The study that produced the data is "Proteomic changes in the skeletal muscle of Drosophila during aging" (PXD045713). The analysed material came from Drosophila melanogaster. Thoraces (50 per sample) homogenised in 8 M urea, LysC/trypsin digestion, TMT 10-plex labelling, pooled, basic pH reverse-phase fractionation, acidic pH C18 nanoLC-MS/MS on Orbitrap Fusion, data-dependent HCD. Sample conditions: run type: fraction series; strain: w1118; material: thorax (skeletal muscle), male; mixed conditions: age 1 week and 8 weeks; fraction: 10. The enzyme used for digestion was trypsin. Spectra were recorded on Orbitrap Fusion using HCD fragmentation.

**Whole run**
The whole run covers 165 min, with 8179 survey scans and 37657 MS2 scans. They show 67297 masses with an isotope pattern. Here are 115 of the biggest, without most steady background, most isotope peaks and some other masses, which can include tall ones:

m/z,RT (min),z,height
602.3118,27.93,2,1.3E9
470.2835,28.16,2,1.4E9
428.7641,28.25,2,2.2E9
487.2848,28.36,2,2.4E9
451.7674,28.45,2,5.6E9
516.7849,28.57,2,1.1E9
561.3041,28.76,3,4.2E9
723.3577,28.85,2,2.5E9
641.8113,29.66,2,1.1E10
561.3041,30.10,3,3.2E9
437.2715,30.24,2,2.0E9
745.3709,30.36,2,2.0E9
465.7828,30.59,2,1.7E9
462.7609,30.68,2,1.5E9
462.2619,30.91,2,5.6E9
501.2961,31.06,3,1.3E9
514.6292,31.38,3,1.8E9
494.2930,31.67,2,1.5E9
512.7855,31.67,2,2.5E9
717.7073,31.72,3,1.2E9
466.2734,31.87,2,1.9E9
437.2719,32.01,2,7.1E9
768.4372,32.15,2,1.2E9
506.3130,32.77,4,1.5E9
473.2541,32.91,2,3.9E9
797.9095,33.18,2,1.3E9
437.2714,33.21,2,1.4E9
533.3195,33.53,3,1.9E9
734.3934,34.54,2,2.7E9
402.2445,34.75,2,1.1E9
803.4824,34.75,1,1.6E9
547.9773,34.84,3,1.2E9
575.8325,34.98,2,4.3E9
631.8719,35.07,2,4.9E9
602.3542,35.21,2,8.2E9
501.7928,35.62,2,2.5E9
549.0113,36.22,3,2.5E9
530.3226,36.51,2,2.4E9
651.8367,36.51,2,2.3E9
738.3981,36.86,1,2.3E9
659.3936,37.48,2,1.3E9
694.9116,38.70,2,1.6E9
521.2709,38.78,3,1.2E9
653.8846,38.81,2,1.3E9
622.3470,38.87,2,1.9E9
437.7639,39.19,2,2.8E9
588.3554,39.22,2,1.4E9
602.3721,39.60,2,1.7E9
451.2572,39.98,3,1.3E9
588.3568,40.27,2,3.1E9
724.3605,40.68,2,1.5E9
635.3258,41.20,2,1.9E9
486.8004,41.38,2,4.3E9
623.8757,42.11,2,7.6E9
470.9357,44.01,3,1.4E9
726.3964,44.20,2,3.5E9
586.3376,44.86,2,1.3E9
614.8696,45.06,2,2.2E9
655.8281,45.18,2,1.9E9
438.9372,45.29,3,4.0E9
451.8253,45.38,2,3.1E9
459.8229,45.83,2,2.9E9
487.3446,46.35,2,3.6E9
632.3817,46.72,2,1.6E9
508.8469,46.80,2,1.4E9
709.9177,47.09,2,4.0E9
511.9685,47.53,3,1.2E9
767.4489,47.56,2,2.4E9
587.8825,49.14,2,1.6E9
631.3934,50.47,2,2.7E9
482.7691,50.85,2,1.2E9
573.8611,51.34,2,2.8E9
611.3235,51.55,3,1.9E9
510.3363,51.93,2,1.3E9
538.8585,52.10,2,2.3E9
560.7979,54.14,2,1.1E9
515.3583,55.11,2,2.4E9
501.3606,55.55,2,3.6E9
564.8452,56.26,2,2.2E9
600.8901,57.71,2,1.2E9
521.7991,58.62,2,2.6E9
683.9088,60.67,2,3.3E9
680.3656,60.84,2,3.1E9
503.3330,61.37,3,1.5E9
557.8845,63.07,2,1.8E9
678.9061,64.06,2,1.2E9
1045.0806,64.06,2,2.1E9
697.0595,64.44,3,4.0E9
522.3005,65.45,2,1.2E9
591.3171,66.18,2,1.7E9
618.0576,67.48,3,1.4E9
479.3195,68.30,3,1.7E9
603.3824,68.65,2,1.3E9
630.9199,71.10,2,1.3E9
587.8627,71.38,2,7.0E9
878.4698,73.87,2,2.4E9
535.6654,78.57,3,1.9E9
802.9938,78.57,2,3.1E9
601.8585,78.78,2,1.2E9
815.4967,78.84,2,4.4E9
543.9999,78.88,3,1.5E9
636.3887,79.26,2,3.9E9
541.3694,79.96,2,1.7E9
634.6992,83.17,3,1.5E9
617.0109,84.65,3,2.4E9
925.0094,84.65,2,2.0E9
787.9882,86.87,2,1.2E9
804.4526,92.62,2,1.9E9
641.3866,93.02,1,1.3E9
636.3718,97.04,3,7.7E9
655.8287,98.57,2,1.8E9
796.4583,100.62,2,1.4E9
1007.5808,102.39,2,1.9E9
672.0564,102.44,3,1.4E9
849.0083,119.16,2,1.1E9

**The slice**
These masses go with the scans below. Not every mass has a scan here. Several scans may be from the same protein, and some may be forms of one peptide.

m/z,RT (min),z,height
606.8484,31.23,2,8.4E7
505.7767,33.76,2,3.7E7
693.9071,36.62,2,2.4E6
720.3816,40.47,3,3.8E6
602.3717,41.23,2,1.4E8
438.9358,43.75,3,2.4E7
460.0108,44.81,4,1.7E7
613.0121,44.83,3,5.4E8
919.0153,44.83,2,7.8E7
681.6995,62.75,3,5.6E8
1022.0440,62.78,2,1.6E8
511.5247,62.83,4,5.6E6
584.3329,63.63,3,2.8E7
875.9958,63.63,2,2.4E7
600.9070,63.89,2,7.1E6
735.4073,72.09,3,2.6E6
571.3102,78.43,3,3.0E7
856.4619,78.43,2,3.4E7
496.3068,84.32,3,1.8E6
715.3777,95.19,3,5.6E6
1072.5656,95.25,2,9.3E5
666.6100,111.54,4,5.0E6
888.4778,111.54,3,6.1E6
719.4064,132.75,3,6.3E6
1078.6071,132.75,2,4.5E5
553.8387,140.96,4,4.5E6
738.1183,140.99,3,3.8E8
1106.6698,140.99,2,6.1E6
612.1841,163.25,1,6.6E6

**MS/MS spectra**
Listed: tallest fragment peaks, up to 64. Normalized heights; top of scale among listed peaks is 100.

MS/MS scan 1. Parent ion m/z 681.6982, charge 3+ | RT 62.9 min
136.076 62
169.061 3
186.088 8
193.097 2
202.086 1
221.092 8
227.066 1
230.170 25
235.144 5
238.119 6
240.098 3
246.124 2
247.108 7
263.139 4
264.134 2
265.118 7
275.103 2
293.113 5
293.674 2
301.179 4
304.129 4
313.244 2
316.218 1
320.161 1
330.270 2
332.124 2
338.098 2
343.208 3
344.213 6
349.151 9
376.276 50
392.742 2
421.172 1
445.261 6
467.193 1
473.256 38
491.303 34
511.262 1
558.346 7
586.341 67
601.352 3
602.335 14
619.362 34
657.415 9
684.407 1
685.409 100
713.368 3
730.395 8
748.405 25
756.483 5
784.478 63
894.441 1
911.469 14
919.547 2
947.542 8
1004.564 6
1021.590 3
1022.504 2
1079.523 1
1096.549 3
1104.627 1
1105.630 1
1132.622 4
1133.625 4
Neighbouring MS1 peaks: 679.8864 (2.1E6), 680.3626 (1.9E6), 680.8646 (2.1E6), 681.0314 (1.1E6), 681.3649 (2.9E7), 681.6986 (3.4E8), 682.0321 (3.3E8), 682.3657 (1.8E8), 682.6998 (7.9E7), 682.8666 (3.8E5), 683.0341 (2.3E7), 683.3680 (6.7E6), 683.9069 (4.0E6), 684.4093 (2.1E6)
Assigned peaks: 376.276: y1+ | 491.303: y2+ | 619.362: y3+ | 748.405: y4+ | 911.469: y5+ | 1096.549: y7+ | 344.213: b1+ | 473.256: b2+ | 586.341: b3+ | 685.409: b4+ | 784.478: b5+ | 947.542: b6+ | 1004.564: b7+ | 1132.622: b8+ | 601.352: y3-H2O+ | 602.335: y3-NH3+ | 301.179: y3-H2O++ | 730.395: y4-H2O+ | 894.441: y5-NH3+ | 1022.504: y6-NH3+ | 511.262: y6-H2O++ | 1079.523: y7-NH3+ | 316.218: a1+ | 445.261: a2+ | 558.346: a3+ | 657.415: a4+ | 756.483: a5+ | 919.547: a6+ | 1104.627: a8+ | 186.088: int. GQ | 193.097: int. YG-CO | 221.092: int. YG | 235.144: int. VY-CO | 263.139: int. VY | 265.118: int. YE-CO | 275.103: int. YE-H2O | 293.113: int. YE | 320.161: int. VYG | 349.151: int. YGQ | 421.172: int. QYE | 136.076: imm Y | 230.170: whole tag | 1105.630: a8+ M+1 | 1133.625: b8+ M+1
Ranking: {"[TMT6plex]-NELVVYGQYEQDK[TMT6plex]": "99%"}
From: Apolipophorins (apolpp, Q9V496)

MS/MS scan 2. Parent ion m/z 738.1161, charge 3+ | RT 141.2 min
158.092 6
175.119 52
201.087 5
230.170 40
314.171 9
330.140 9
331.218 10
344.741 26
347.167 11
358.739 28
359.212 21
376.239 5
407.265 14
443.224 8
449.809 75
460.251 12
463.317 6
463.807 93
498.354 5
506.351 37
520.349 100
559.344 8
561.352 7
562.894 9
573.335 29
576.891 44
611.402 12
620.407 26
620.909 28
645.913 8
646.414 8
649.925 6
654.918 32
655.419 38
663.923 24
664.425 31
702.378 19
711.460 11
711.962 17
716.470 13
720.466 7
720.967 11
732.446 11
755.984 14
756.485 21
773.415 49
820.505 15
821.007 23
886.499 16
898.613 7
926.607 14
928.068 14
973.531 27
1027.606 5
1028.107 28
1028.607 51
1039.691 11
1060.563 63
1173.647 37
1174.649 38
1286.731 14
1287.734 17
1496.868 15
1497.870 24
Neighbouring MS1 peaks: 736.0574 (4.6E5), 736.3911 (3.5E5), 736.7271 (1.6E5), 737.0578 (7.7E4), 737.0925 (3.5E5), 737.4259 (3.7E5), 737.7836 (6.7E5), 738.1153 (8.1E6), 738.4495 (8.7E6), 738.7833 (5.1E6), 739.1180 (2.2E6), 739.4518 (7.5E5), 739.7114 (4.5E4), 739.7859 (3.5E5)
Assigned peaks: 175.119: y1+ | 347.167: y3+ | 460.251: y4+ | 573.335: y5+ | 702.378: y6+ | 773.415: y7+ | 886.499: y8+ | 973.531: y9+ | 1060.563: y10+ | 1173.647: y11+ | 1286.731: y12+ | 1496.868: y14+ | 359.212: b1+ | 716.470: b2+ | 358.739: b2++ | 407.265: b3++ | 926.607: b4+ | 463.807: b4++ | 1039.691: b5+ | 520.349: b5++ | 576.891: b6++ | 620.407: b7++ | 663.923: b8++ | 720.466: b9++ | 755.984: b10++ | 820.505: b11++ | 158.092: y1-NH3+ | 330.140: y3-NH3+ | 443.224: y4-NH3+ | 611.402: b7-H2O++ | 654.918: b8-H2O++ | 711.460: b9-H2O++ | 331.218: a1+ | 898.613: a4+ | 732.446: parent-NH3+++ | 201.087: int. AE | 314.171: int. IAE | 230.170: whole tag | 620.909: b7++ M+1 | 655.419: b8-H2O++ M+1 | 664.425: b8++ M+1 | 711.962: b9-H2O++ M+1 | 720.967: b9++ M+1 | 756.485: b10++ M+1 | 821.007: b11++ M+1 | 1174.649: y11+ M+1 | 1287.734: y12+ M+1 | 1497.870: y14+ M+1
Ranking: {"[TMT6plex]-EK[TMT6plex]PIIISSIAELLGDR": "99%"}
From: Apolipophorins (apolpp, Q9V496)

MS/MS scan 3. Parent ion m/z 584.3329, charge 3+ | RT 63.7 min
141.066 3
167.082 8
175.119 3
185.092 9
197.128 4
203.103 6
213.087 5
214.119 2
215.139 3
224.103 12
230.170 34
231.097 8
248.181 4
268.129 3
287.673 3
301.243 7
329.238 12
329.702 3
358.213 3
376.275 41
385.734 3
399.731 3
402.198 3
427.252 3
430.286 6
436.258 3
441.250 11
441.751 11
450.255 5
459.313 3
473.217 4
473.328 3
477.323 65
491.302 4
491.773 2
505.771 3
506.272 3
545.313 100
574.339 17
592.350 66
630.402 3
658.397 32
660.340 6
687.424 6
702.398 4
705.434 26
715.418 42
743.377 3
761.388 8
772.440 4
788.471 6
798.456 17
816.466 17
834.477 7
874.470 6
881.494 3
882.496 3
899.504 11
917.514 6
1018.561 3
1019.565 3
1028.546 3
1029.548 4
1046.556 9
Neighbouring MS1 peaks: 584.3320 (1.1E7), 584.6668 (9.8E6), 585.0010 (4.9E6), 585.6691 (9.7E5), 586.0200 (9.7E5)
Assigned peaks: 376.275: y1+ | 477.323: y2+ | 592.350: y3+ | 705.434: y4+ | 834.477: y5+ | 329.238: b1+ | 430.286: b2+ | 545.313: b3+ | 658.397: b4+ | 715.418: b5+ | 816.466: b6+ | 917.514: b7+ | 1046.556: b8+ | 459.313: y2-H2O+ | 574.339: y3-H2O+ | 287.673: y3-H2O++ | 687.424: y4-H2O+ | 1018.561: y7-H2O+ | 798.456: b6-H2O+ | 899.504: b7-H2O+ | 1028.546: b8-H2O+ | 301.243: a1+ | 630.402: a4+ | 788.471: a6+ | 185.092: int. TT-H2O | 203.103: int. TT | 213.087: int. TE-H2O | 231.097: int. TE | 230.170: whole tag | 1019.565: y7-H2O+ M+1
Ranking: {"[TMT6plex]-VTDIGTTELDTK[TMT6plex]": "99%"}
From: Ankyrin 2, isoform U (Ank2, M9MRX4)

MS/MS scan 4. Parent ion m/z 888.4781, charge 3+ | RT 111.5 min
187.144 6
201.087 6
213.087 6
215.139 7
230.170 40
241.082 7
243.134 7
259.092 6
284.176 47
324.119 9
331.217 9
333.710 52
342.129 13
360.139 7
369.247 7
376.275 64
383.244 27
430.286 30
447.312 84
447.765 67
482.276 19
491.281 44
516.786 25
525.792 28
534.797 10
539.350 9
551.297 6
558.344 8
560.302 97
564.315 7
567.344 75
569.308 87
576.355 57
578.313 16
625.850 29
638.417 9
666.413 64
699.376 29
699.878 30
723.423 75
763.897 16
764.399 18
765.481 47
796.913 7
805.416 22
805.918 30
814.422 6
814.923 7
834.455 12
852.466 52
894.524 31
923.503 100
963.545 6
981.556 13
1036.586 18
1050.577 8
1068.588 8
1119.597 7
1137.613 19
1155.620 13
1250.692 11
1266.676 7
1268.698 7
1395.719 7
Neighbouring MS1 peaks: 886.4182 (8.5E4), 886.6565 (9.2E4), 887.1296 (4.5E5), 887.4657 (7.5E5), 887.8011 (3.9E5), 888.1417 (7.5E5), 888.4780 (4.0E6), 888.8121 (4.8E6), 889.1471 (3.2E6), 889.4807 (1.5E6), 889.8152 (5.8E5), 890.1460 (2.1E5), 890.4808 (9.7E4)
Assigned peaks: 376.275: y1+ | 447.312: y2+ | 576.355: y3+ | 723.423: y4+ | 852.466: y5+ | 923.503: y6+ | 1036.586: y7+ | 1266.676: y9+ | 1395.719: y10+ | 331.217: b1+ | 430.286: b2+ | 567.344: b3+ | 284.176: b3++ | 666.413: b4+ | 333.710: b4++ | 765.481: b5+ | 383.244: b5++ | 894.524: b6+ | 447.765: b6++ | 981.556: b7+ | 491.281: b7++ | 1068.588: b8+ | 534.797: b8++ | 1155.620: b9+ | 578.313: b9++ | 1268.698: b10+ | 699.376: b11++ | 763.897: b12++ | 814.422: b13++ | 558.344: y3-H2O+ | 834.455: y5-H2O+ | 963.545: b7-H2O+ | 482.276: b7-H2O++ | 1050.577: b8-H2O+ | 525.792: b8-H2O++ | 569.308: b9-H2O++ | 1250.692: b10-H2O+ | 625.850: b10-H2O++ | 805.416: b13-H2O++ | 539.350: a3+ | 638.417: a4+ | 187.144: int. TI-CO | 201.087: int. AE | 215.139: int. TI | 241.082: int. EE-H2O | 243.134: int. IE | 259.092: int. EE | 342.129: int. EET-H2O | 360.139: int. EET | 230.170: whole tag | 699.878: b11++ M+1 | 764.399: b12++ M+1 | 805.918: b13-H2O++ M+1 | 814.923: b13++ M+1
Ranking: {"[TMT6plex]-TVHVVESSSIEETIAEFEAK[TMT6plex]": "99%"}
From: Ankyrin 2, isoform U (Ank2, M9MRX4)

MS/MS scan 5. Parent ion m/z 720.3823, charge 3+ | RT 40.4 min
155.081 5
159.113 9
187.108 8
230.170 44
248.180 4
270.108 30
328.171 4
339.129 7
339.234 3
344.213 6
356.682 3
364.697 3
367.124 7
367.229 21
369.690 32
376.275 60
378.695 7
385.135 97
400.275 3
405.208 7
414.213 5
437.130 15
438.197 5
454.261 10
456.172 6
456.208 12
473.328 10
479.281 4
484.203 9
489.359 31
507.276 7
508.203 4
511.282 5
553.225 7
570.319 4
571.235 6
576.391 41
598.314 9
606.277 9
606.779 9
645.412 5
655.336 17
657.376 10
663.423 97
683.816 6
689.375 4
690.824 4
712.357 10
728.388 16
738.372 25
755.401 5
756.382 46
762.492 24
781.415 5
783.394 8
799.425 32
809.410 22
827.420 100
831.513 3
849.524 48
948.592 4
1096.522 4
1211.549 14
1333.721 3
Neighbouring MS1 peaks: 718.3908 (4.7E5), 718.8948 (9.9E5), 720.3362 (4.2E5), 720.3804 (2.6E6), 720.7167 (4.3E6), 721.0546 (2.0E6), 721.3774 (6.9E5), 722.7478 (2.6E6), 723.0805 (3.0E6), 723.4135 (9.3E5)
Assigned peaks: 376.275: y1+ | 489.359: y2+ | 576.391: y3+ | 663.423: y4+ | 762.492: y5+ | 849.524: y6+ | 948.592: y7+ | 781.415: y14++ | 367.229: b1+ | 454.261: b2+ | 511.282: b3+ | 598.314: b4+ | 655.336: b5+ | 328.171: b5++ | 756.382: b6+ | 378.695: b6++ | 827.420: b7+ | 414.213: b7++ | 1096.522: b10+ | 1211.549: b11+ | 606.277: b11++ | 645.412: y4-H2O+ | 831.513: y6-H2O+ | 738.372: b6-H2O+ | 369.690: b6-H2O++ | 809.410: b7-H2O+ | 405.208: b7-H2O++ | 339.234: a1+ | 570.319: a4+ | 728.388: a6+ | 799.425: a7+ | 155.081: int. PG | 159.113: int. VS-CO | 187.108: int. VS | 270.108: int. PGD | 385.135: int. PGDD | 484.203: int. PGDDV | 571.235: int. PGDDVS | 230.170: whole tag | 606.779: b11++ M+1
Ranking: {"[TMT6plex]-HSGSGTAPGDDVSVSSLK[TMT6plex]": "99%"}
From: Ankyrin 2, isoform U (Ank2, M9MRX4)

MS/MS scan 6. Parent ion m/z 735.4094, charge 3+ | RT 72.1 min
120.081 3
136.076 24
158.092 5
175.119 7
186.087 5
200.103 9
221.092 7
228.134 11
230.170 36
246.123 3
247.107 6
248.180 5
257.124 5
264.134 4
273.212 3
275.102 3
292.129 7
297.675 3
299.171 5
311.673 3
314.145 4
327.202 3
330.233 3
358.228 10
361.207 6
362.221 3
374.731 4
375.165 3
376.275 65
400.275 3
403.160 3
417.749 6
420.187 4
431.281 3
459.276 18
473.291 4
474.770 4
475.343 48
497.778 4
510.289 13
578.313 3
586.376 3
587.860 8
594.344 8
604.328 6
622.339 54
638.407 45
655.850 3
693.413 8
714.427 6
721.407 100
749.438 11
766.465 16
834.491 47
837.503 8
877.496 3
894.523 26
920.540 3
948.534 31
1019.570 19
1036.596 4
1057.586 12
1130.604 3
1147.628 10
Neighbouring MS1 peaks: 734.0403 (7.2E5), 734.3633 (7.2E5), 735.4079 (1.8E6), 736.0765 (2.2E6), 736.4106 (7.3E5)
Assigned peaks: 376.275: y1+ | 475.343: y2+ | 638.407: y3+ | 766.465: y4+ | 837.503: y5+ | 894.523: y6+ | 1057.586: y7+ | 358.228: b1+ | 459.276: b2+ | 622.339: b3+ | 721.407: b4+ | 834.491: b5+ | 948.534: b6+ | 1019.570: b7+ | 1147.628: b8+ | 749.438: y4-NH3+ | 877.496: y6-NH3+ | 604.328: b3-H2O+ | 1130.604: b8-NH3+ | 330.233: a1+ | 431.281: a2+ | 594.344: a3+ | 693.413: a4+ | 920.540: a6+ | 158.092: int. NA-CO | 186.087: int. NA | 200.103: int. AQ | 221.092: int. YG | 228.134: int. LN | 257.124: int. GAQ | 264.134: int. QY-CO | 292.129: int. QY | 299.171: int. LNA | 314.145: int. NAQ | 327.202: int. VLN | 420.187: int. AQYG | 136.076: imm Y | 230.170: whole tag
Ranking: {"[TMT6plex]-QTYVLNAQYGAQYVK[TMT6plex]": "99%"}
From: Apolipophorins (apolpp, Q9V496)

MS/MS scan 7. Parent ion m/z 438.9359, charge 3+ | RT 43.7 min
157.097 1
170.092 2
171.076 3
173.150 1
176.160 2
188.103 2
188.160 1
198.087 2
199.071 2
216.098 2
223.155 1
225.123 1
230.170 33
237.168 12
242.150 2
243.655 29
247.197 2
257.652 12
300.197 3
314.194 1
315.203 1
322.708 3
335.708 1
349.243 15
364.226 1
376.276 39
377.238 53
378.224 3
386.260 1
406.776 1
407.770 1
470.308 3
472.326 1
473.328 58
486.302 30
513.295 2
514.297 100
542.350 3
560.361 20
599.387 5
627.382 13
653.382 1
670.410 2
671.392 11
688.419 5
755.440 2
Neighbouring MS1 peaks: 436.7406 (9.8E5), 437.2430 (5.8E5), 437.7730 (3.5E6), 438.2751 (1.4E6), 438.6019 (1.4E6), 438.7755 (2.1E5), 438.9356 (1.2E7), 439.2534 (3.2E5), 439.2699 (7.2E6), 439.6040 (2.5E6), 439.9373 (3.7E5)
Assigned peaks: 376.276: y1+ | 473.328: y2+ | 237.168: y2++ | 560.361: y3+ | 688.419: y4+ | 377.238: b1+ | 514.297: b2+ | 257.652: b2++ | 627.382: b3+ | 314.194: b3++ | 755.440: b4+ | 378.224: b4++ | 542.350: y3-H2O+ | 670.410: y4-H2O+ | 671.392: y4-NH3+ | 335.708: y4-H2O++ | 349.243: a1+ | 486.302: a2+ | 599.387: a3+ | 188.103: int. QS-CO | 198.087: int. QS-H2O | 216.098: int. QS | 242.150: int. IQ | 230.170: whole tag
Ranking: {"[TMT6plex]-FHIQSPK[TMT6plex]": "99%"}
From: Apolipophorins (apolpp, Q9V496)

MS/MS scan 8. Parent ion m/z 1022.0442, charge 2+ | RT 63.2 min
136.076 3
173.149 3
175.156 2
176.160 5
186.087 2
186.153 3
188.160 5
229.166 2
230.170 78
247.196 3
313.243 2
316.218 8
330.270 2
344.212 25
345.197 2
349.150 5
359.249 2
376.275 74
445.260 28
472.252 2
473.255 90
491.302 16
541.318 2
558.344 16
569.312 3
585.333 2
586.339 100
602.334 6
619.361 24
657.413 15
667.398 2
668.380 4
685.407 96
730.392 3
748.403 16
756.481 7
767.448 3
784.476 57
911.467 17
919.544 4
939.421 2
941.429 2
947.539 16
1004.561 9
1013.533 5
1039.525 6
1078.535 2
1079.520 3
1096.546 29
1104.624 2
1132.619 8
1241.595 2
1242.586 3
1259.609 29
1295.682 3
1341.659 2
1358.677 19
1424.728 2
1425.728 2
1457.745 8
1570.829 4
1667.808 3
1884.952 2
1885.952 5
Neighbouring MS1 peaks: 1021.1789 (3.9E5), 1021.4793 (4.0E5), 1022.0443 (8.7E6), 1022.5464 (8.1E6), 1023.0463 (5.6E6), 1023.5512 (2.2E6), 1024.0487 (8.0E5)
Same neutral mass as scan 1, in a different charge state and at about the same time. Shared peaks include that scan's b7+, b8+, y1+, y2+, y3+, y4+, y5+ and y7+.
Assigned peaks: 376.275: y1+ | 491.302: y2+ | 619.361: y3+ | 748.403: y4+ | 911.467: y5+ | 1039.525: y6+ | 1096.546: y7+ | 1259.609: y8+ | 1358.677: y9+ | 1457.745: y10+ | 1570.829: y11+ | 344.212: b1+ | 473.255: b2+ | 586.339: b3+ | 685.407: b4+ | 784.476: b5+ | 947.539: b6+ | 1004.561: b7+ | 1132.619: b8+ | 1295.682: b9+ | 1424.728: b10+ | 1667.808: b12+ | 359.249: y1-NH3+ | 602.334: y3-NH3+ | 730.392: y4-H2O+ | 1078.535: y7-H2O+ | 1079.520: y7-NH3+ | 1241.595: y8-H2O+ | 1242.586: y8-NH3+ | 1341.659: y9-NH3+ | 569.312: b3-NH3+ | 667.398: b4-H2O+ | 668.380: b4-NH3+ | 767.448: b5-NH3+ | 316.218: a1+ | 445.260: a2+ | 558.344: a3+ | 657.413: a4+ | 756.481: a5+ | 919.544: a6+ | 1104.624: a8+ | 1013.533: parent-NH3++ | 186.087: int. GQ | 349.150: int. YGQ | 136.076: imm Y | 230.170: whole tag | 1425.728: b10+ M+1
Ranking: {"[TMT6plex]-NELVVYGQYEQDK[TMT6plex]": "99%"}
From: Apolipophorins (apolpp, Q9V496)

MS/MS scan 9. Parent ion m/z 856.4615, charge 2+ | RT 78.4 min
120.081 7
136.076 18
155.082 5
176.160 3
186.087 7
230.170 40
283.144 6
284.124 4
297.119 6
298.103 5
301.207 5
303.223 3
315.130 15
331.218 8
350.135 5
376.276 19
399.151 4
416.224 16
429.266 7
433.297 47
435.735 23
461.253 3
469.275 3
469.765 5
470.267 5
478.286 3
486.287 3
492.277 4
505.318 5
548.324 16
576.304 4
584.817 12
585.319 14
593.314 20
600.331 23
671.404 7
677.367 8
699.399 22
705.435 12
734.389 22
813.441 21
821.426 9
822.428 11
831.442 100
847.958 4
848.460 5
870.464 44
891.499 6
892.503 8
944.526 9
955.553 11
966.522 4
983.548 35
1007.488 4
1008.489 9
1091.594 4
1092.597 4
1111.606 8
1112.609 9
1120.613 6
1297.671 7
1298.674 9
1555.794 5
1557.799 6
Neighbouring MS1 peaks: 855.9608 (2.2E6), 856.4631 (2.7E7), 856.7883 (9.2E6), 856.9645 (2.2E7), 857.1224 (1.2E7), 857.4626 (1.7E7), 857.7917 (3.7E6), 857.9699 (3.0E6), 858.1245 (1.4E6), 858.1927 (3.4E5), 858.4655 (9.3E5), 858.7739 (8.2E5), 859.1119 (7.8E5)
Assigned peaks: 376.276: y1+ | 505.318: y2+ | 705.435: y4+ | 891.499: y6+ | 331.218: b1+ | 478.286: b2+ | 593.314: b3+ | 821.426: b5+ | 1007.488: b7+ | 303.223: a1+ | 120.081: imm F | 230.170: whole tag
Ranking: {"[TMT6plex]-TFDIDADSLEK[TMT6plex]": "90%"}
From: mitogen-activated protein kinase kinase (lic, Q9U983)

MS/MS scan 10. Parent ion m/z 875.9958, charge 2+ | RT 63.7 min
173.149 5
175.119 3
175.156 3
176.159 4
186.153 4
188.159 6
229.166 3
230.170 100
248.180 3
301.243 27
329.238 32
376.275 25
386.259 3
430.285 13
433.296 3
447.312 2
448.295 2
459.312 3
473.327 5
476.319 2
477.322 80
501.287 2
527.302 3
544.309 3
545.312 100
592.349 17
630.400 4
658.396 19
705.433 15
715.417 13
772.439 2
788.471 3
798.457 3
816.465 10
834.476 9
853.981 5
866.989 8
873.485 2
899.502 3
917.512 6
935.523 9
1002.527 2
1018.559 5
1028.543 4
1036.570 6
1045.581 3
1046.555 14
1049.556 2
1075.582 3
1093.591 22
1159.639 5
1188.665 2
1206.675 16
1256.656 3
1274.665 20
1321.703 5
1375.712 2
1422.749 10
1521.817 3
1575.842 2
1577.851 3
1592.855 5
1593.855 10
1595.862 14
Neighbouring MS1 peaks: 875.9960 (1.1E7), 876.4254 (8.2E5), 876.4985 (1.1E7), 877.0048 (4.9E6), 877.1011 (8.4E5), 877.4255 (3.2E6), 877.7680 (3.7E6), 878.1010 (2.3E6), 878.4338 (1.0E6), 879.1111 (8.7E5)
Same neutral mass as scan 3, in a different charge state and at about the same time. The peaks in common include scan 3's b6+, b7+, b8+, y1+, y2+, y3+, y4+ and y5+.
Assigned peaks: 376.275: y1+ | 477.322: y2+ | 592.349: y3+ | 705.433: y4+ | 834.476: y5+ | 935.523: y6+ | 1036.570: y7+ | 1093.591: y8+ | 1206.675: y9+ | 1321.703: y10+ | 1422.749: y11+ | 329.238: b1+ | 430.285: b2+ | 545.312: b3+ | 658.396: b4+ | 715.417: b5+ | 816.465: b6+ | 917.512: b7+ | 1046.555: b8+ | 1159.639: b9+ | 1274.665: b10+ | 1375.712: b11+ | 459.312: y2-H2O+ | 1018.559: y7-H2O+ | 1075.582: y8-H2O+ | 1188.665: y9-H2O+ | 527.302: b3-H2O+ | 798.457: b6-H2O+ | 899.502: b7-H2O+ | 1028.543: b8-H2O+ | 1256.656: b10-H2O+ | 301.243: a1+ | 630.400: a4+ | 788.471: a6+ | 866.989: parent-H2O++ | 230.170: whole tag
Ranking: {"[TMT6plex]-VTDIGTTELDTK[TMT6plex]": "99%"}
From: Ankyrin 2, isoform U (Ank2, M9MRX4)

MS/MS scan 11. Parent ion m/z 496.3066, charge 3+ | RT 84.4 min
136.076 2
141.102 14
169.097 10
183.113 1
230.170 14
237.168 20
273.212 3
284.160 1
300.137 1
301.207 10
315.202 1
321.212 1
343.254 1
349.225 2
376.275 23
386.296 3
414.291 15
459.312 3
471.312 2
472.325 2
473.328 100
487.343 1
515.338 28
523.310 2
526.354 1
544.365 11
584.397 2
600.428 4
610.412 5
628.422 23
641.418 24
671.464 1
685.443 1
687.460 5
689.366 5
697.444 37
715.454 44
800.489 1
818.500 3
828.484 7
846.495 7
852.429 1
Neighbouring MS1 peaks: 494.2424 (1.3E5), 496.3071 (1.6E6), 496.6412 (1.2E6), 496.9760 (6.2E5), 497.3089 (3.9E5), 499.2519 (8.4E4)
Assigned peaks: 376.275: y1+ | 473.328: y2+ | 237.168: y2++ | 544.365: y3+ | 641.418: y4+ | 321.212: y4++ | 301.207: b1+ | 414.291: b2+ | 515.338: b3+ | 628.422: b4+ | 715.454: b5+ | 846.495: b6+ | 526.354: y3-H2O+ | 610.412: b4-H2O+ | 697.444: b5-H2O+ | 828.484: b6-H2O+ | 273.212: a1+ | 386.296: a2+ | 487.343: a3+ | 600.428: a4+ | 687.460: a5+ | 818.500: a6+ | 141.102: int. PA-CO | 169.097: int. PA | 300.137: int. MPA | 230.170: whole tag
Ranking: {"[TMT6plex]-AITLSMPAPK[TMT6plex]": "99%"}
From: Ankyrin 2, isoform U (Ank2, M9MRX4)

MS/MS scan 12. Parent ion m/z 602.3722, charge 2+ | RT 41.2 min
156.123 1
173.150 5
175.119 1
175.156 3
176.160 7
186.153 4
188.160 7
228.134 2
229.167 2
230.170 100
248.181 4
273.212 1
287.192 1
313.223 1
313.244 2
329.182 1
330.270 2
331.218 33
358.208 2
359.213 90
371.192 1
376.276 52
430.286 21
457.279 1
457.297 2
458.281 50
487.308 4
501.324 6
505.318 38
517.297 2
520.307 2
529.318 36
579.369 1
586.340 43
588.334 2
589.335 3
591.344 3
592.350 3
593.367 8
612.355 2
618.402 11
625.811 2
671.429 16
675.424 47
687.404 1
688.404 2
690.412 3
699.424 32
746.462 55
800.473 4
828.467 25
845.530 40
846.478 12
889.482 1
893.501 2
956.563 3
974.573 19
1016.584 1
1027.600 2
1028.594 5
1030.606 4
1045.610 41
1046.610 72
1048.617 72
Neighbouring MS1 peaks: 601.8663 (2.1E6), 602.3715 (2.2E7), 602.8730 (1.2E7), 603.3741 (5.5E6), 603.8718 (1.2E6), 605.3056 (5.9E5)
Assigned peaks: 376.276: y1+ | 505.318: y2+ | 618.402: y3+ | 675.424: y4+ | 746.462: y5+ | 845.530: y6+ | 359.213: b1+ | 458.281: b2+ | 529.318: b3+ | 586.340: b4+ | 699.424: b5+ | 828.467: b6+ | 487.308: y2-H2O+ | 331.218: a1+ | 430.286: a2+ | 501.324: a3+ | 671.429: a5+ | 800.473: a6+ | 593.367: parent-H2O++ | 228.134: int. VAG | 371.192: int. AGIE | 230.170: whole tag
Ranking: {"[TMT6plex]-EVAGIEK[TMT6plex]": "99%"}
From: Ankyrin 2, isoform U (Ank2, M9MRX4)

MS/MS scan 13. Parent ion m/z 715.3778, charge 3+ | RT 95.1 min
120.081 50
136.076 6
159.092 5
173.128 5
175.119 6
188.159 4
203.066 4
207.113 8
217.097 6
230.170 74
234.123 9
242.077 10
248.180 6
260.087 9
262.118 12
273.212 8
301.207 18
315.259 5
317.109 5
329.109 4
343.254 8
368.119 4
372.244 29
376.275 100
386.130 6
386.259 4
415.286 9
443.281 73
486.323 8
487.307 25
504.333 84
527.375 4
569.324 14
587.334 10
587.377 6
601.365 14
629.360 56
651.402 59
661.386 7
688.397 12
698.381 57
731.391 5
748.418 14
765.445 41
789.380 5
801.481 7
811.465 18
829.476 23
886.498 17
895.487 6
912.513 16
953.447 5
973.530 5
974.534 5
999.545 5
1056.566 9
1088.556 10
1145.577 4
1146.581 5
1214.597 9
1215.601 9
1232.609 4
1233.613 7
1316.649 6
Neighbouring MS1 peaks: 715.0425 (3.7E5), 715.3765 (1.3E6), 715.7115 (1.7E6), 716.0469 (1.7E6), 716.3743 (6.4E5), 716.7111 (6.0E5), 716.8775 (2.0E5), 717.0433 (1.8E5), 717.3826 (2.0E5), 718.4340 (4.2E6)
Assigned peaks: 376.275: y1+ | 504.333: y2+ | 651.402: y3+ | 765.445: y4+ | 912.513: y5+ | 999.545: y6+ | 1056.566: y7+ | 301.207: b1+ | 372.244: b2+ | 443.281: b3+ | 629.360: b4+ | 829.476: b6+ | 886.498: b7+ | 973.530: b8+ | 1088.556: b9+ | 1145.577: b10+ | 1232.609: b11+ | 486.323: y2-H2O+ | 487.307: y2-NH3+ | 748.418: y4-NH3+ | 895.487: y5-NH3+ | 698.381: b5-H2O+ | 811.465: b6-H2O+ | 1214.597: b11-H2O+ | 273.212: a1+ | 415.286: a3+ | 601.365: a4+ | 801.481: a6+ | 203.066: int. SD | 234.123: int. FN-CO | 242.077: int. GSD-H2O | 260.087: int. GSD | 262.118: int. FN | 317.109: int. GSDG | 120.081: imm F | 159.092: imm W | 230.170: whole tag | 974.534: b8+ M+1 | 1146.581: b10+ M+1 | 1215.601: b11-H2O+ M+1
Ranking: {"[TMT6plex]-AAAWSIGSDGSFNFQK[TMT6plex]": "99%"}
From: Apolipophorins (apolpp, Q9V496)

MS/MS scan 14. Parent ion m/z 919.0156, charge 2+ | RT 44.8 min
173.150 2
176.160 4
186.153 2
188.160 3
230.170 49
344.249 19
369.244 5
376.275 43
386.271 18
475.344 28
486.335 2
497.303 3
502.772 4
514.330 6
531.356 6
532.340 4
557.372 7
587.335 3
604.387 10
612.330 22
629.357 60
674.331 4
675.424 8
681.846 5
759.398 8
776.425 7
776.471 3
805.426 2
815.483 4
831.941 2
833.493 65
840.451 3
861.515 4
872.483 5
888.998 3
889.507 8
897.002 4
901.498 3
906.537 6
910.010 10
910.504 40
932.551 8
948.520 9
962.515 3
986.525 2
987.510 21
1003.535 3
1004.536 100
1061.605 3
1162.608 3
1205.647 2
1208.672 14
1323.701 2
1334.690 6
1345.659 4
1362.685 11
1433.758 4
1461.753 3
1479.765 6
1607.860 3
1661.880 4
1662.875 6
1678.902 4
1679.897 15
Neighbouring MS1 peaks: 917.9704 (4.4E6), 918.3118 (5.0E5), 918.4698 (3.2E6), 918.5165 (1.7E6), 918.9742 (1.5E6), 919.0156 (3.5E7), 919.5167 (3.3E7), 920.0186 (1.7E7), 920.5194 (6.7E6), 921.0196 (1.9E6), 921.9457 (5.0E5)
Assigned peaks: 376.275: y1+ | 475.344: y2+ | 604.387: y3+ | 675.424: y4+ | 776.471: y5+ | 833.493: y6+ | 948.520: y7+ | 1061.605: y8+ | 1208.672: y9+ | 1323.701: y10+ | 386.271: b1+ | 514.330: b2+ | 629.357: b3+ | 776.425: b4+ | 889.507: b5+ | 1004.536: b6+ | 502.772: b6++ | 1162.608: b8+ | 1362.685: b10+ | 681.846: b10++ | 1461.753: b11+ | 815.483: y6-H2O+ | 1433.758: y11-H2O+ | 497.303: b2-NH3+ | 612.330: b3-NH3+ | 759.398: b4-NH3+ | 872.483: b5-NH3+ | 986.525: b6-H2O+ | 987.510: b6-NH3+ | 1345.659: b10-NH3+ | 486.335: a2+ | 861.515: a5+ | 1334.690: a10+ | 910.010: parent-H2O++ | 910.504: parent-NH3++ | 230.170: whole tag
Ranking: {"[TMT6plex]-RQDFIDGTAEVK[TMT6plex]": "99%"}
From: Apolipophorins (apolpp, Q9V496)

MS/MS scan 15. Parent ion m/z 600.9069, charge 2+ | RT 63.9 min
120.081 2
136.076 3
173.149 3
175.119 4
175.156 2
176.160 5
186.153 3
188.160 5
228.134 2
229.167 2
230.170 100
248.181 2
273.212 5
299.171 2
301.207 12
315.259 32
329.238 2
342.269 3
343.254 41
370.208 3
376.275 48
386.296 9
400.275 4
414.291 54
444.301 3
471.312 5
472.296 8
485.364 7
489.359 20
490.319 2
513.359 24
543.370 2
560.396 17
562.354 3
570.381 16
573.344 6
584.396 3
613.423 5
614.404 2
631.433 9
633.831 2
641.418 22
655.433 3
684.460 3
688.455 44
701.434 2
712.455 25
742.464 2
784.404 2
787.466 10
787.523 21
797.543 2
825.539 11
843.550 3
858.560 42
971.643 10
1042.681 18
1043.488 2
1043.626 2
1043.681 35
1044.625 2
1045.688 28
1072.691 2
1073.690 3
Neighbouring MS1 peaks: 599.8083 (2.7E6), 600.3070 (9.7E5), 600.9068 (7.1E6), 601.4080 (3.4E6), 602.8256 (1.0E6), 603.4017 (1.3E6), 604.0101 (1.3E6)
Assigned peaks: 376.275: y1+ | 489.359: y2+ | 560.396: y3+ | 631.433: y4+ | 688.455: y5+ | 787.523: y6+ | 858.560: y7+ | 343.254: b1+ | 414.291: b2+ | 513.359: b3+ | 570.381: b4+ | 641.418: b5+ | 712.455: b6+ | 825.539: b7+ | 543.370: y3-NH3+ | 613.423: y4-H2O+ | 614.404: y4-NH3+ | 315.259: a1+ | 386.296: a2+ | 485.364: a3+ | 684.460: a6+ | 797.543: a7+ | 228.134: int. AVG | 299.171: int. AVGA | 230.170: whole tag
Ranking: {"[TMT6plex]-IAVGAAIK[TMT6plex]": "99%"}
From: RE63961p (CG8793-RA, B7FNQ9)

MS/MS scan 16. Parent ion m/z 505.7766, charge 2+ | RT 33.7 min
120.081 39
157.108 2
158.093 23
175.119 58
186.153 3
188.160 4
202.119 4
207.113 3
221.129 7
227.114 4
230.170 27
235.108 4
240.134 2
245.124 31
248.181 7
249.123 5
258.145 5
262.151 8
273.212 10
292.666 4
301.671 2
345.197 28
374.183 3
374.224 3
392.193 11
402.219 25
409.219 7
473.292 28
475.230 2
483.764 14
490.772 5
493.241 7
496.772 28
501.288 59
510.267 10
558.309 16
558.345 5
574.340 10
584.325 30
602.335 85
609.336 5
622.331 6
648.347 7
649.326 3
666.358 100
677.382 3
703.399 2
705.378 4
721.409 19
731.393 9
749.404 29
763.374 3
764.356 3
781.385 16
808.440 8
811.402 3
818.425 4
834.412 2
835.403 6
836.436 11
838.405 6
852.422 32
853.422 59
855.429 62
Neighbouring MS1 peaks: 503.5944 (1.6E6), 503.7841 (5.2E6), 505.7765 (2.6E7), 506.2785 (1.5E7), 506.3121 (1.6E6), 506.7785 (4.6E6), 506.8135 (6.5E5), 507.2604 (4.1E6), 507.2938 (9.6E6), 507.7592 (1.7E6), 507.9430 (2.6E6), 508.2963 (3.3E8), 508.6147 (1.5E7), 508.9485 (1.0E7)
Assigned peaks: 175.119: y1+ | 262.151: y2+ | 409.219: y3+ | 510.267: y4+ | 609.336: y5+ | 666.358: y6+ | 345.197: b1+ | 402.219: b2+ | 501.288: b3+ | 602.335: b4+ | 749.404: b5+ | 836.436: b6+ | 157.108: y1-H2O+ | 158.093: y1-NH3+ | 245.124: y2-NH3+ | 392.193: y3-NH3+ | 493.241: y4-NH3+ | 648.347: y6-H2O+ | 649.326: y6-NH3+ | 584.325: b4-H2O+ | 731.393: b5-H2O+ | 818.425: b6-H2O+ | 374.224: a2+ | 473.292: a3+ | 574.340: a4+ | 721.409: a5+ | 808.440: a6+ | 496.772: parent-H2O++ | 207.113: int. FS-CO | 221.129: int. TF-CO | 235.108: int. FS | 240.134: int. GVT-H2O | 249.123: int. TF | 258.145: int. GVT | 120.081: imm F | 230.170: whole tag
Ranking: {"[TMT6plex]-DGVTFSR": "99%"}
From: Ankyrin 2, isoform U (Ank2, M9MRX4)

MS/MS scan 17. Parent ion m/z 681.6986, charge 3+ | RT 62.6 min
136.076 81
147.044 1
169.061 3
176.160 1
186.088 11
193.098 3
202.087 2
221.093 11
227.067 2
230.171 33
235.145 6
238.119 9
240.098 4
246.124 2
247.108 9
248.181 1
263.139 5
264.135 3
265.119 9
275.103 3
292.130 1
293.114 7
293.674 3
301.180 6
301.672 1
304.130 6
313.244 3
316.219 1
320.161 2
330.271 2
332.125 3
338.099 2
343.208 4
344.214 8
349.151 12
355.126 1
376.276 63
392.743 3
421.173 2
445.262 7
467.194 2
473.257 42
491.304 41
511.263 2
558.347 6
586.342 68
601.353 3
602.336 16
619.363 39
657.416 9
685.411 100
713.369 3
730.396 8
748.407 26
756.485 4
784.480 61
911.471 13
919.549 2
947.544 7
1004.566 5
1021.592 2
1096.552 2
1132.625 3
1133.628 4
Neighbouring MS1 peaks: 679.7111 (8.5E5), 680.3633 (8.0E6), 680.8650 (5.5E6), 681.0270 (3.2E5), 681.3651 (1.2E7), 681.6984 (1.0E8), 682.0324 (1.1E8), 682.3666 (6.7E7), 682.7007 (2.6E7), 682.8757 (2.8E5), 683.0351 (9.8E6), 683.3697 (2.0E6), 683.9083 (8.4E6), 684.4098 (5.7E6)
Same neutral mass as scan 8, at another charge. Shared peaks include that scan's b7+, b8+, y1+, y2+, y3+, y4+, y5+ and y7+.
Assigned peaks: 376.276: y1+ | 491.304: y2+ | 619.363: y3+ | 748.407: y4+ | 911.471: y5+ | 1096.552: y7+ | 344.214: b1+ | 473.257: b2+ | 586.342: b3+ | 685.411: b4+ | 784.480: b5+ | 947.544: b6+ | 1004.566: b7+ | 1132.625: b8+ | 601.353: y3-H2O+ | 602.336: y3-NH3+ | 301.180: y3-H2O++ | 301.672: y3-NH3++ | 730.396: y4-H2O+ | 511.263: y6-H2O++ | 316.219: a1+ | 445.262: a2+ | 558.347: a3+ | 657.416: a4+ | 756.485: a5+ | 919.549: a6+ | 186.088: int. GQ | 193.098: int. YG-CO | 221.093: int. YG | 235.145: int. VY-CO | 263.139: int. VY | 264.135: int. QY-CO | 265.119: int. YE-CO | 275.103: int. YE-H2O | 292.130: int. QY | 293.114: int. YE | 320.161: int. VYG | 349.151: int. YGQ | 421.173: int. QYE | 136.076: imm Y | 230.171: whole tag | 1133.628: b8+ M+1
Ranking: {"[TMT6plex]-NELVVYGQYEQDK[TMT6plex]": "99%"}
From: Apolipophorins (apolpp, Q9V496)

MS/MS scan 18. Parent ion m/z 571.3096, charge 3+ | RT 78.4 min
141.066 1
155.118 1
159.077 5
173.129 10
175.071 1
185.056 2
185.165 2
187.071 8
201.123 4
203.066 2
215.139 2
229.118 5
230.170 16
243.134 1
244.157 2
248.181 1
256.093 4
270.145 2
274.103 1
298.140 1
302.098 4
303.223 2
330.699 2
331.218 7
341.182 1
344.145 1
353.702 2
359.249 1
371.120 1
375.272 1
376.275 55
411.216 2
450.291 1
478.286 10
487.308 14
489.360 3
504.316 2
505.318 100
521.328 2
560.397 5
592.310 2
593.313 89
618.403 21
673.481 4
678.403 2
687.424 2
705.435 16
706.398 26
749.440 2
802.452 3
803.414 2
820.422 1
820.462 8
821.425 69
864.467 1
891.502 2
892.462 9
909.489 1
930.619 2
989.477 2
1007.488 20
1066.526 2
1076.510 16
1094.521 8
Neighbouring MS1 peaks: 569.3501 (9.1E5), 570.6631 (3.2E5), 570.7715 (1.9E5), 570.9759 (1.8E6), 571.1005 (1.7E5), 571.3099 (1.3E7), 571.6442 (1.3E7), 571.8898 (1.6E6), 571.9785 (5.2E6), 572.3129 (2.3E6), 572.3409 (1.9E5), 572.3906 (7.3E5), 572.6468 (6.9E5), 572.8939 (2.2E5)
Same neutral mass as scan 9, in a different charge state and at about the same time. Recurring here: that scan's b2+, b3+, b5+, b7+, y1+, y2+, y4+ and y6+.
Assigned peaks: 376.275: y1+ | 505.318: y2+ | 618.403: y3+ | 705.435: y4+ | 820.462: y5+ | 891.502: y6+ | 331.218: b1+ | 478.286: b2+ | 593.313: b3+ | 706.398: b4+ | 821.425: b5+ | 892.462: b6+ | 1007.488: b7+ | 1094.521: b8+ | 359.249: y1-NH3+ | 487.308: y2-H2O+ | 244.157: y2-H2O++ | 687.424: y4-H2O+ | 802.452: y5-H2O+ | 803.414: b5-H2O+ | 989.477: b7-H2O+ | 1076.510: b8-H2O+ | 303.223: a1+ | 450.291: a2+ | 678.403: a4+ | 864.467: a6+ | 1066.526: a8+ | 159.077: int. DA-CO | 173.129: int. SL-CO | 175.071: int. DS-CO | 185.056: int. DS-H2O | 187.071: int. DA | 201.123: int. SL | 203.066: int. DS | 215.139: int. LE-CO | 229.118: int. DI | 243.134: int. LE | 256.093: int. ADS-H2O | 274.103: int. ADS | 302.098: int. DAD | 344.145: int. DID | 230.170: whole tag
Ranking: {"[TMT6plex]-TFDIDADSLEK[TMT6plex]": "99%"}
From: mitogen-activated protein kinase kinase (lic, Q9U983)

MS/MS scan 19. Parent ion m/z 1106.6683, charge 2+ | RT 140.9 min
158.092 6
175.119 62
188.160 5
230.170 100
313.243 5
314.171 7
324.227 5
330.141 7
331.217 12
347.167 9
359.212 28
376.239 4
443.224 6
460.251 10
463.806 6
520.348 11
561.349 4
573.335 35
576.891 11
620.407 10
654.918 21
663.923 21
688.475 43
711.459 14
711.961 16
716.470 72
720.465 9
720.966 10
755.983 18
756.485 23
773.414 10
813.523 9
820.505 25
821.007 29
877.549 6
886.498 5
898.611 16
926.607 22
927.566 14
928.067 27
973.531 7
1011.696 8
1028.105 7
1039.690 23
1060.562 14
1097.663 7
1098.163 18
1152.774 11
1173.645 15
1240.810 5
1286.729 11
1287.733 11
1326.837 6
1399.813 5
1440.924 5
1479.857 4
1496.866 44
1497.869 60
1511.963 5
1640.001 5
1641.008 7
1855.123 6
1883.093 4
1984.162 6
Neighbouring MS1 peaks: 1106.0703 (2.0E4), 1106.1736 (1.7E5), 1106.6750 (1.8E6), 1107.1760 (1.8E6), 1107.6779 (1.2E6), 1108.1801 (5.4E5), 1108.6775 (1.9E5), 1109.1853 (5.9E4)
Same neutral mass as scan 2, in a different charge state and at about the same time. The peaks in common include that scan's y5+, y7+, y8+, y9+, y10+, y11+, y12+ and y14+.
Assigned peaks: 175.119: y1+ | 347.167: y3+ | 460.251: y4+ | 573.335: y5+ | 773.414: y7+ | 886.498: y8+ | 973.531: y9+ | 1060.562: y10+ | 1173.645: y11+ | 1286.729: y12+ | 1399.813: y13+ | 1496.866: y14+ | 927.566: y15++ | 359.212: b1+ | 716.470: b2+ | 813.523: b3+ | 926.607: b4+ | 1039.690: b5+ | 1152.774: b6+ | 1326.837: b8+ | 663.923: b8++ | 720.465: b9++ | 755.983: b10++ | 1640.001: b11+ | 820.505: b11++ | 158.092: y1-NH3+ | 330.141: y3-NH3+ | 443.224: y4-NH3+ | 654.918: b8-H2O++ | 711.459: b9-H2O++ | 331.217: a1+ | 688.475: a2+ | 898.611: a4+ | 1011.696: a5+ | 1097.663: parent-H2O++ | 1098.163: parent-NH3++ | 314.171: int. IAE | 324.227: int. PII | 230.170: whole tag | 711.961: b9-H2O++ M+1 | 720.966: b9++ M+1 | 756.485: b10++ M+1 | 821.007: b11++ M+1 | 928.067: y15++ M+1 | 1287.733: y12+ M+1 | 1497.869: y14+ M+1 | 1641.008: b11+ M+1
Ranking: {"[TMT6plex]-EK[TMT6plex]PIIISSIAELLGDR": "99%"}
From: Apolipophorins (apolpp, Q9V496)

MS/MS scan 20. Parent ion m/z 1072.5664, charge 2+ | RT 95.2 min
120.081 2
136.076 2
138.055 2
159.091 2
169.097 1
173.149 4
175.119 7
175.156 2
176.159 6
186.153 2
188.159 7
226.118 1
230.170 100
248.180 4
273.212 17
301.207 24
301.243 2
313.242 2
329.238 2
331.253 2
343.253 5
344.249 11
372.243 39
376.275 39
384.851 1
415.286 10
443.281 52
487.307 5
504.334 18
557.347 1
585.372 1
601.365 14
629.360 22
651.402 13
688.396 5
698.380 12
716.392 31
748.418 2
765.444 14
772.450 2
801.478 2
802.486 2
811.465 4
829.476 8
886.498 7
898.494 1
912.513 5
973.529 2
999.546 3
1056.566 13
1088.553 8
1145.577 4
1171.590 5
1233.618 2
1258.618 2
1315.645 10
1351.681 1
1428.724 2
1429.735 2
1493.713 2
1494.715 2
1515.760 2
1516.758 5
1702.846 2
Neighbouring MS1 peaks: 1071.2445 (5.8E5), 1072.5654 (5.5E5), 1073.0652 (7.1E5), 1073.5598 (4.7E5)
Same neutral mass as scan 13, at another charge and at about the same time. Shared peaks include that scan's b10+, y1+, y2+, y3+, y4+, y5+, y6+ and y7+.
Assigned peaks: 376.275: y1+ | 504.334: y2+ | 651.402: y3+ | 765.444: y4+ | 912.513: y5+ | 999.546: y6+ | 1056.566: y7+ | 1171.590: y8+ | 1258.618: y9+ | 1315.645: y10+ | 1428.724: y11+ | 1515.760: y12+ | 301.207: b1+ | 372.243: b2+ | 443.281: b3+ | 629.360: b4+ | 716.392: b5+ | 829.476: b6+ | 886.498: b7+ | 973.529: b8+ | 1088.553: b9+ | 1145.577: b10+ | 1493.713: b13+ | 487.307: y2-NH3+ | 748.418: y4-NH3+ | 698.380: b5-H2O+ | 811.465: b6-H2O+ | 273.212: a1+ | 344.249: a2+ | 415.286: a3+ | 601.365: a4+ | 688.396: a5+ | 801.478: a6+ | 120.081: imm F | 159.091: imm W | 230.170: whole tag | 1429.735: y11+ M+1 | 1494.715: b13+ M+1
Ranking: {"[TMT6plex]-AAAWSIGSDGSFNFQK[TMT6plex]": "99%"}
From: Apolipophorins (apolpp, Q9V496)

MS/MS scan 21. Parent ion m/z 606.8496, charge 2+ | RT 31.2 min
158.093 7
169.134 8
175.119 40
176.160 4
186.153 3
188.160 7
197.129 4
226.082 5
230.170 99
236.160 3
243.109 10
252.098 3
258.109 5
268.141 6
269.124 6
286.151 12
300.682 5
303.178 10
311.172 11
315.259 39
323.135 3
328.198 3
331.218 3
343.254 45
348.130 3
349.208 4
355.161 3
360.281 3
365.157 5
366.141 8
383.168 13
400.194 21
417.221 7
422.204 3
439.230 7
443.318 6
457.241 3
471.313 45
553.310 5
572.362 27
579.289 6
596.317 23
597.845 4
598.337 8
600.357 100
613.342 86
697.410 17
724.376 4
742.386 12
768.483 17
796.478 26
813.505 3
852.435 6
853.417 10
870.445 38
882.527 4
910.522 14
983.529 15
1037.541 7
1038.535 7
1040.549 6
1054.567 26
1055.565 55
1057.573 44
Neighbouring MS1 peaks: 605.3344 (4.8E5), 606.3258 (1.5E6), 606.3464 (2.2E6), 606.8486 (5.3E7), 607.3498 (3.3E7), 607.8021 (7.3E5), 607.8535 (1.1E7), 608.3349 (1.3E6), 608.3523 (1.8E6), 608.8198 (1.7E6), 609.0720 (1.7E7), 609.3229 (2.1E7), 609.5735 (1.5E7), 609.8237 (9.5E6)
Assigned peaks: 175.119: y1+ | 303.178: y2+ | 417.221: y3+ | 613.342: y5+ | 742.386: y6+ | 870.445: y7+ | 343.254: b1+ | 471.313: b2+ | 600.357: b3+ | 697.410: b4+ | 796.478: b5+ | 910.522: b6+ | 158.093: y1-NH3+ | 286.151: y2-NH3+ | 400.194: y3-NH3+ | 596.317: y5-NH3+ | 724.376: y6-H2O+ | 852.435: y7-H2O+ | 853.417: y7-NH3+ | 315.259: a1+ | 443.318: a2+ | 572.362: a3+ | 768.483: a5+ | 882.527: a6+ | 597.845: parent-H2O++ | 598.337: parent-NH3++ | 169.134: int. PV-CO | 197.129: int. PV | 243.109: int. NQ | 258.109: int. QE | 311.172: int. PVN | 355.161: int. QEP | 439.230: int. PVNQ | 230.170: whole tag
Ranking: {"[TMT6plex]-IQEPVNQR": "99%"}
From: Vesicular acetylcholine transporter (VAChT, O17444)

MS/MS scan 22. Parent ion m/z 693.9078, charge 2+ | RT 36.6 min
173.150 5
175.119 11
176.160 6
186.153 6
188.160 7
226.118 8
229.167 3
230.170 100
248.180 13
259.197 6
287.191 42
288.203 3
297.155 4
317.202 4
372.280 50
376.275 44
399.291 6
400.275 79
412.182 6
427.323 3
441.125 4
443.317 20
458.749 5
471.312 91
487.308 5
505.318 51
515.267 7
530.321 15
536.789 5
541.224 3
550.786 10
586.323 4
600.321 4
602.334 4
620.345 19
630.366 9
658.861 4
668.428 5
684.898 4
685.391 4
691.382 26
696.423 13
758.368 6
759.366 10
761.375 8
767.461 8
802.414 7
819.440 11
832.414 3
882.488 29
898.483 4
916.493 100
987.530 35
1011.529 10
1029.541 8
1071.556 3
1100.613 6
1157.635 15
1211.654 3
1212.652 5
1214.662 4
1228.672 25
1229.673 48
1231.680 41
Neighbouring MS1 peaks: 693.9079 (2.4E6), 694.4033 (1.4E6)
Assigned peaks: 376.275: y1+ | 505.318: y2+ | 620.345: y3+ | 691.382: y4+ | 819.440: y5+ | 916.493: y6+ | 458.749: y6++ | 987.530: y7+ | 1100.613: y8+ | 287.191: b1+ | 400.275: b2+ | 471.312: b3+ | 696.423: b5+ | 767.461: b6+ | 882.488: b7+ | 1011.529: b8+ | 487.308: y2-H2O+ | 602.334: y3-H2O+ | 802.414: y5-NH3+ | 898.483: y6-H2O+ | 259.197: a1+ | 372.280: a2+ | 443.317: a3+ | 668.428: a5+ | 684.898: parent-H2O++ | 685.391: parent-NH3++ | 226.118: int. PQ | 297.155: int. APQ | 412.182: int. PQAD | 541.224: int. PQADE | 230.170: whole tag
Ranking: {"[TMT6plex]-GIAPQADEK[TMT6plex]": "90%"}
From: Apolipophorins (apolpp, Q9V496)

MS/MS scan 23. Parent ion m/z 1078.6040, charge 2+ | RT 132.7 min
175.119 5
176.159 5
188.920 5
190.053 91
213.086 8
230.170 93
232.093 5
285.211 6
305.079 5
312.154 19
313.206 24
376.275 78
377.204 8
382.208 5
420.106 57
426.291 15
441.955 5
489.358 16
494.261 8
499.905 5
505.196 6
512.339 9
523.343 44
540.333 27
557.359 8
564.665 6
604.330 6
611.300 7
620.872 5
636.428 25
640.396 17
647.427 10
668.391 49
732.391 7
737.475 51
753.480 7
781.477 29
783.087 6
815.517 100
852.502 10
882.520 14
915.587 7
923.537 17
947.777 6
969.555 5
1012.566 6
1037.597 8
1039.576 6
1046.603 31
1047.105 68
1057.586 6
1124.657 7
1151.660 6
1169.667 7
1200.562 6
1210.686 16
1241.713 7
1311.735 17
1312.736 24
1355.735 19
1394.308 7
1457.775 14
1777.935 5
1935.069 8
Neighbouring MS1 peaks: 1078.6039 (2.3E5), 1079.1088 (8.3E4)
Assigned peaks: 376.275: y1+ | 523.343: y2+ | 636.428: y3+ | 737.475: y4+ | 852.502: y5+ | 923.537: y6+ | 1210.686: y9+ | 1311.735: y10+ | 377.204: b1+ | 604.330: b3+ | 732.391: b4+ | 426.291: b2-CH4SO+ | 540.333: b3-CH4SO+ | 668.391: b4-CH4SO+ | 781.477: b5-CH4SO+ | 882.520: b6-CH4SO+ | 969.555: b7-CH4SO+ | 1169.667: b9-CH4SO+ | 1355.735: b11-CH4SO+ | 1046.603: parent-CH4SO++ | 230.170: whole tag | 1047.105: parent-CH4SO++ M+1 | 1312.736: y10+ M+1
Ranking: {"[TMT6plex]-M[Oxidation]LNQITSSLADTLFK[TMT6plex]": "99%"}
From: Apolipophorins (apolpp, Q9V496)

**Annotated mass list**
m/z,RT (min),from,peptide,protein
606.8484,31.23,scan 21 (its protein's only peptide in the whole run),[TMT6plex]-IQEPVNQR,VAChT (rests on one peptide)
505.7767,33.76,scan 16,[TMT6plex]-DGVTFSR,Ank2
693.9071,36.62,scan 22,[TMT6plex]-GIAPQADEK[TMT6plex],apolpp
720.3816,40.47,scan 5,[TMT6plex]-HSGSGTAPGDDVSVSSLK[TMT6plex],Ank2
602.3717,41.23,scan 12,[TMT6plex]-EVAGIEK[TMT6plex],Ank2
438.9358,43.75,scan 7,[TMT6plex]-FHIQSPK[TMT6plex],apolpp
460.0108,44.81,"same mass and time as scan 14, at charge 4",[TMT6plex]-RQDFIDGTAEVK[TMT6plex],apolpp
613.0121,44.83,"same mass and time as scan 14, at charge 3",[TMT6plex]-RQDFIDGTAEVK[TMT6plex],apolpp
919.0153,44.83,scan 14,[TMT6plex]-RQDFIDGTAEVK[TMT6plex],apolpp
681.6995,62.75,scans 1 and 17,[TMT6plex]-NELVVYGQYEQDK[TMT6plex],apolpp
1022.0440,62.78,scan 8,[TMT6plex]-NELVVYGQYEQDK[TMT6plex],apolpp
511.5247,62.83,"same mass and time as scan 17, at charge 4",[TMT6plex]-NELVVYGQYEQDK[TMT6plex],apolpp
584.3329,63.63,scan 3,[TMT6plex]-VTDIGTTELDTK[TMT6plex],Ank2
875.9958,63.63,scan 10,[TMT6plex]-VTDIGTTELDTK[TMT6plex],Ank2
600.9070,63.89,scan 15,[TMT6plex]-IAVGAAIK[TMT6plex],RE63961p (B7FNQ9)
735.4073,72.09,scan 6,[TMT6plex]-QTYVLNAQYGAQYVK[TMT6plex],apolpp
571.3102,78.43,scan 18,[TMT6plex]-TFDIDADSLEK[TMT6plex],lic
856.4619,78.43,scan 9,[TMT6plex]-TFDIDADSLEK[TMT6plex],lic
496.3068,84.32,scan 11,[TMT6plex]-AITLSMPAPK[TMT6plex],Ank2
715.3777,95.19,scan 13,[TMT6plex]-AAAWSIGSDGSFNFQK[TMT6plex],apolpp
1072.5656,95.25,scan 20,[TMT6plex]-AAAWSIGSDGSFNFQK[TMT6plex],apolpp
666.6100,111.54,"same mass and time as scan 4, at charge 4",[TMT6plex]-TVHVVESSSIEETIAEFEAK[TMT6plex],Ank2
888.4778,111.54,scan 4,[TMT6plex]-TVHVVESSSIEETIAEFEAK[TMT6plex],Ank2
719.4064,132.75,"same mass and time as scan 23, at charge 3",[TMT6plex]-M[Oxidation]LNQITSSLADTLFK[TMT6plex],apolpp
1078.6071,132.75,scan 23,[TMT6plex]-M[Oxidation]LNQITSSLADTLFK[TMT6plex],apolpp
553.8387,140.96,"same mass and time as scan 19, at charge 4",[TMT6plex]-EK[TMT6plex]PIIISSIAELLGDR,apolpp
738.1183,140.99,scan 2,[TMT6plex]-EK[TMT6plex]PIIISSIAELLGDR,apolpp
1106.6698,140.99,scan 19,[TMT6plex]-EK[TMT6plex]PIIISSIAELLGDR,apolpp
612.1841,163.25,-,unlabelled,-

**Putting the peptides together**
- Scans 1, 2, 6, 7, 8, 13, 14, 17, 19, 20, 22 and 23: 8 peptides of Apolipophorins (apolpp, Q9V496). These scans cover residues 1061-1073, 1217-1232, 1462-1468, 1788-1802, 1882-1897, 2369-2380, 3165-3173 and 3300-3314 of its 3351 residues.
- Scans 3, 4, 5, 10, 11, 12 and 16: 6 peptides of Ankyrin 2, isoform U (Ank2, M9MRX4). These scans cover residues 1161-1170, 1694-1700, 1825-1844, 2851-2857, 13223-13240 and 13328-13339 of its 13559 residues.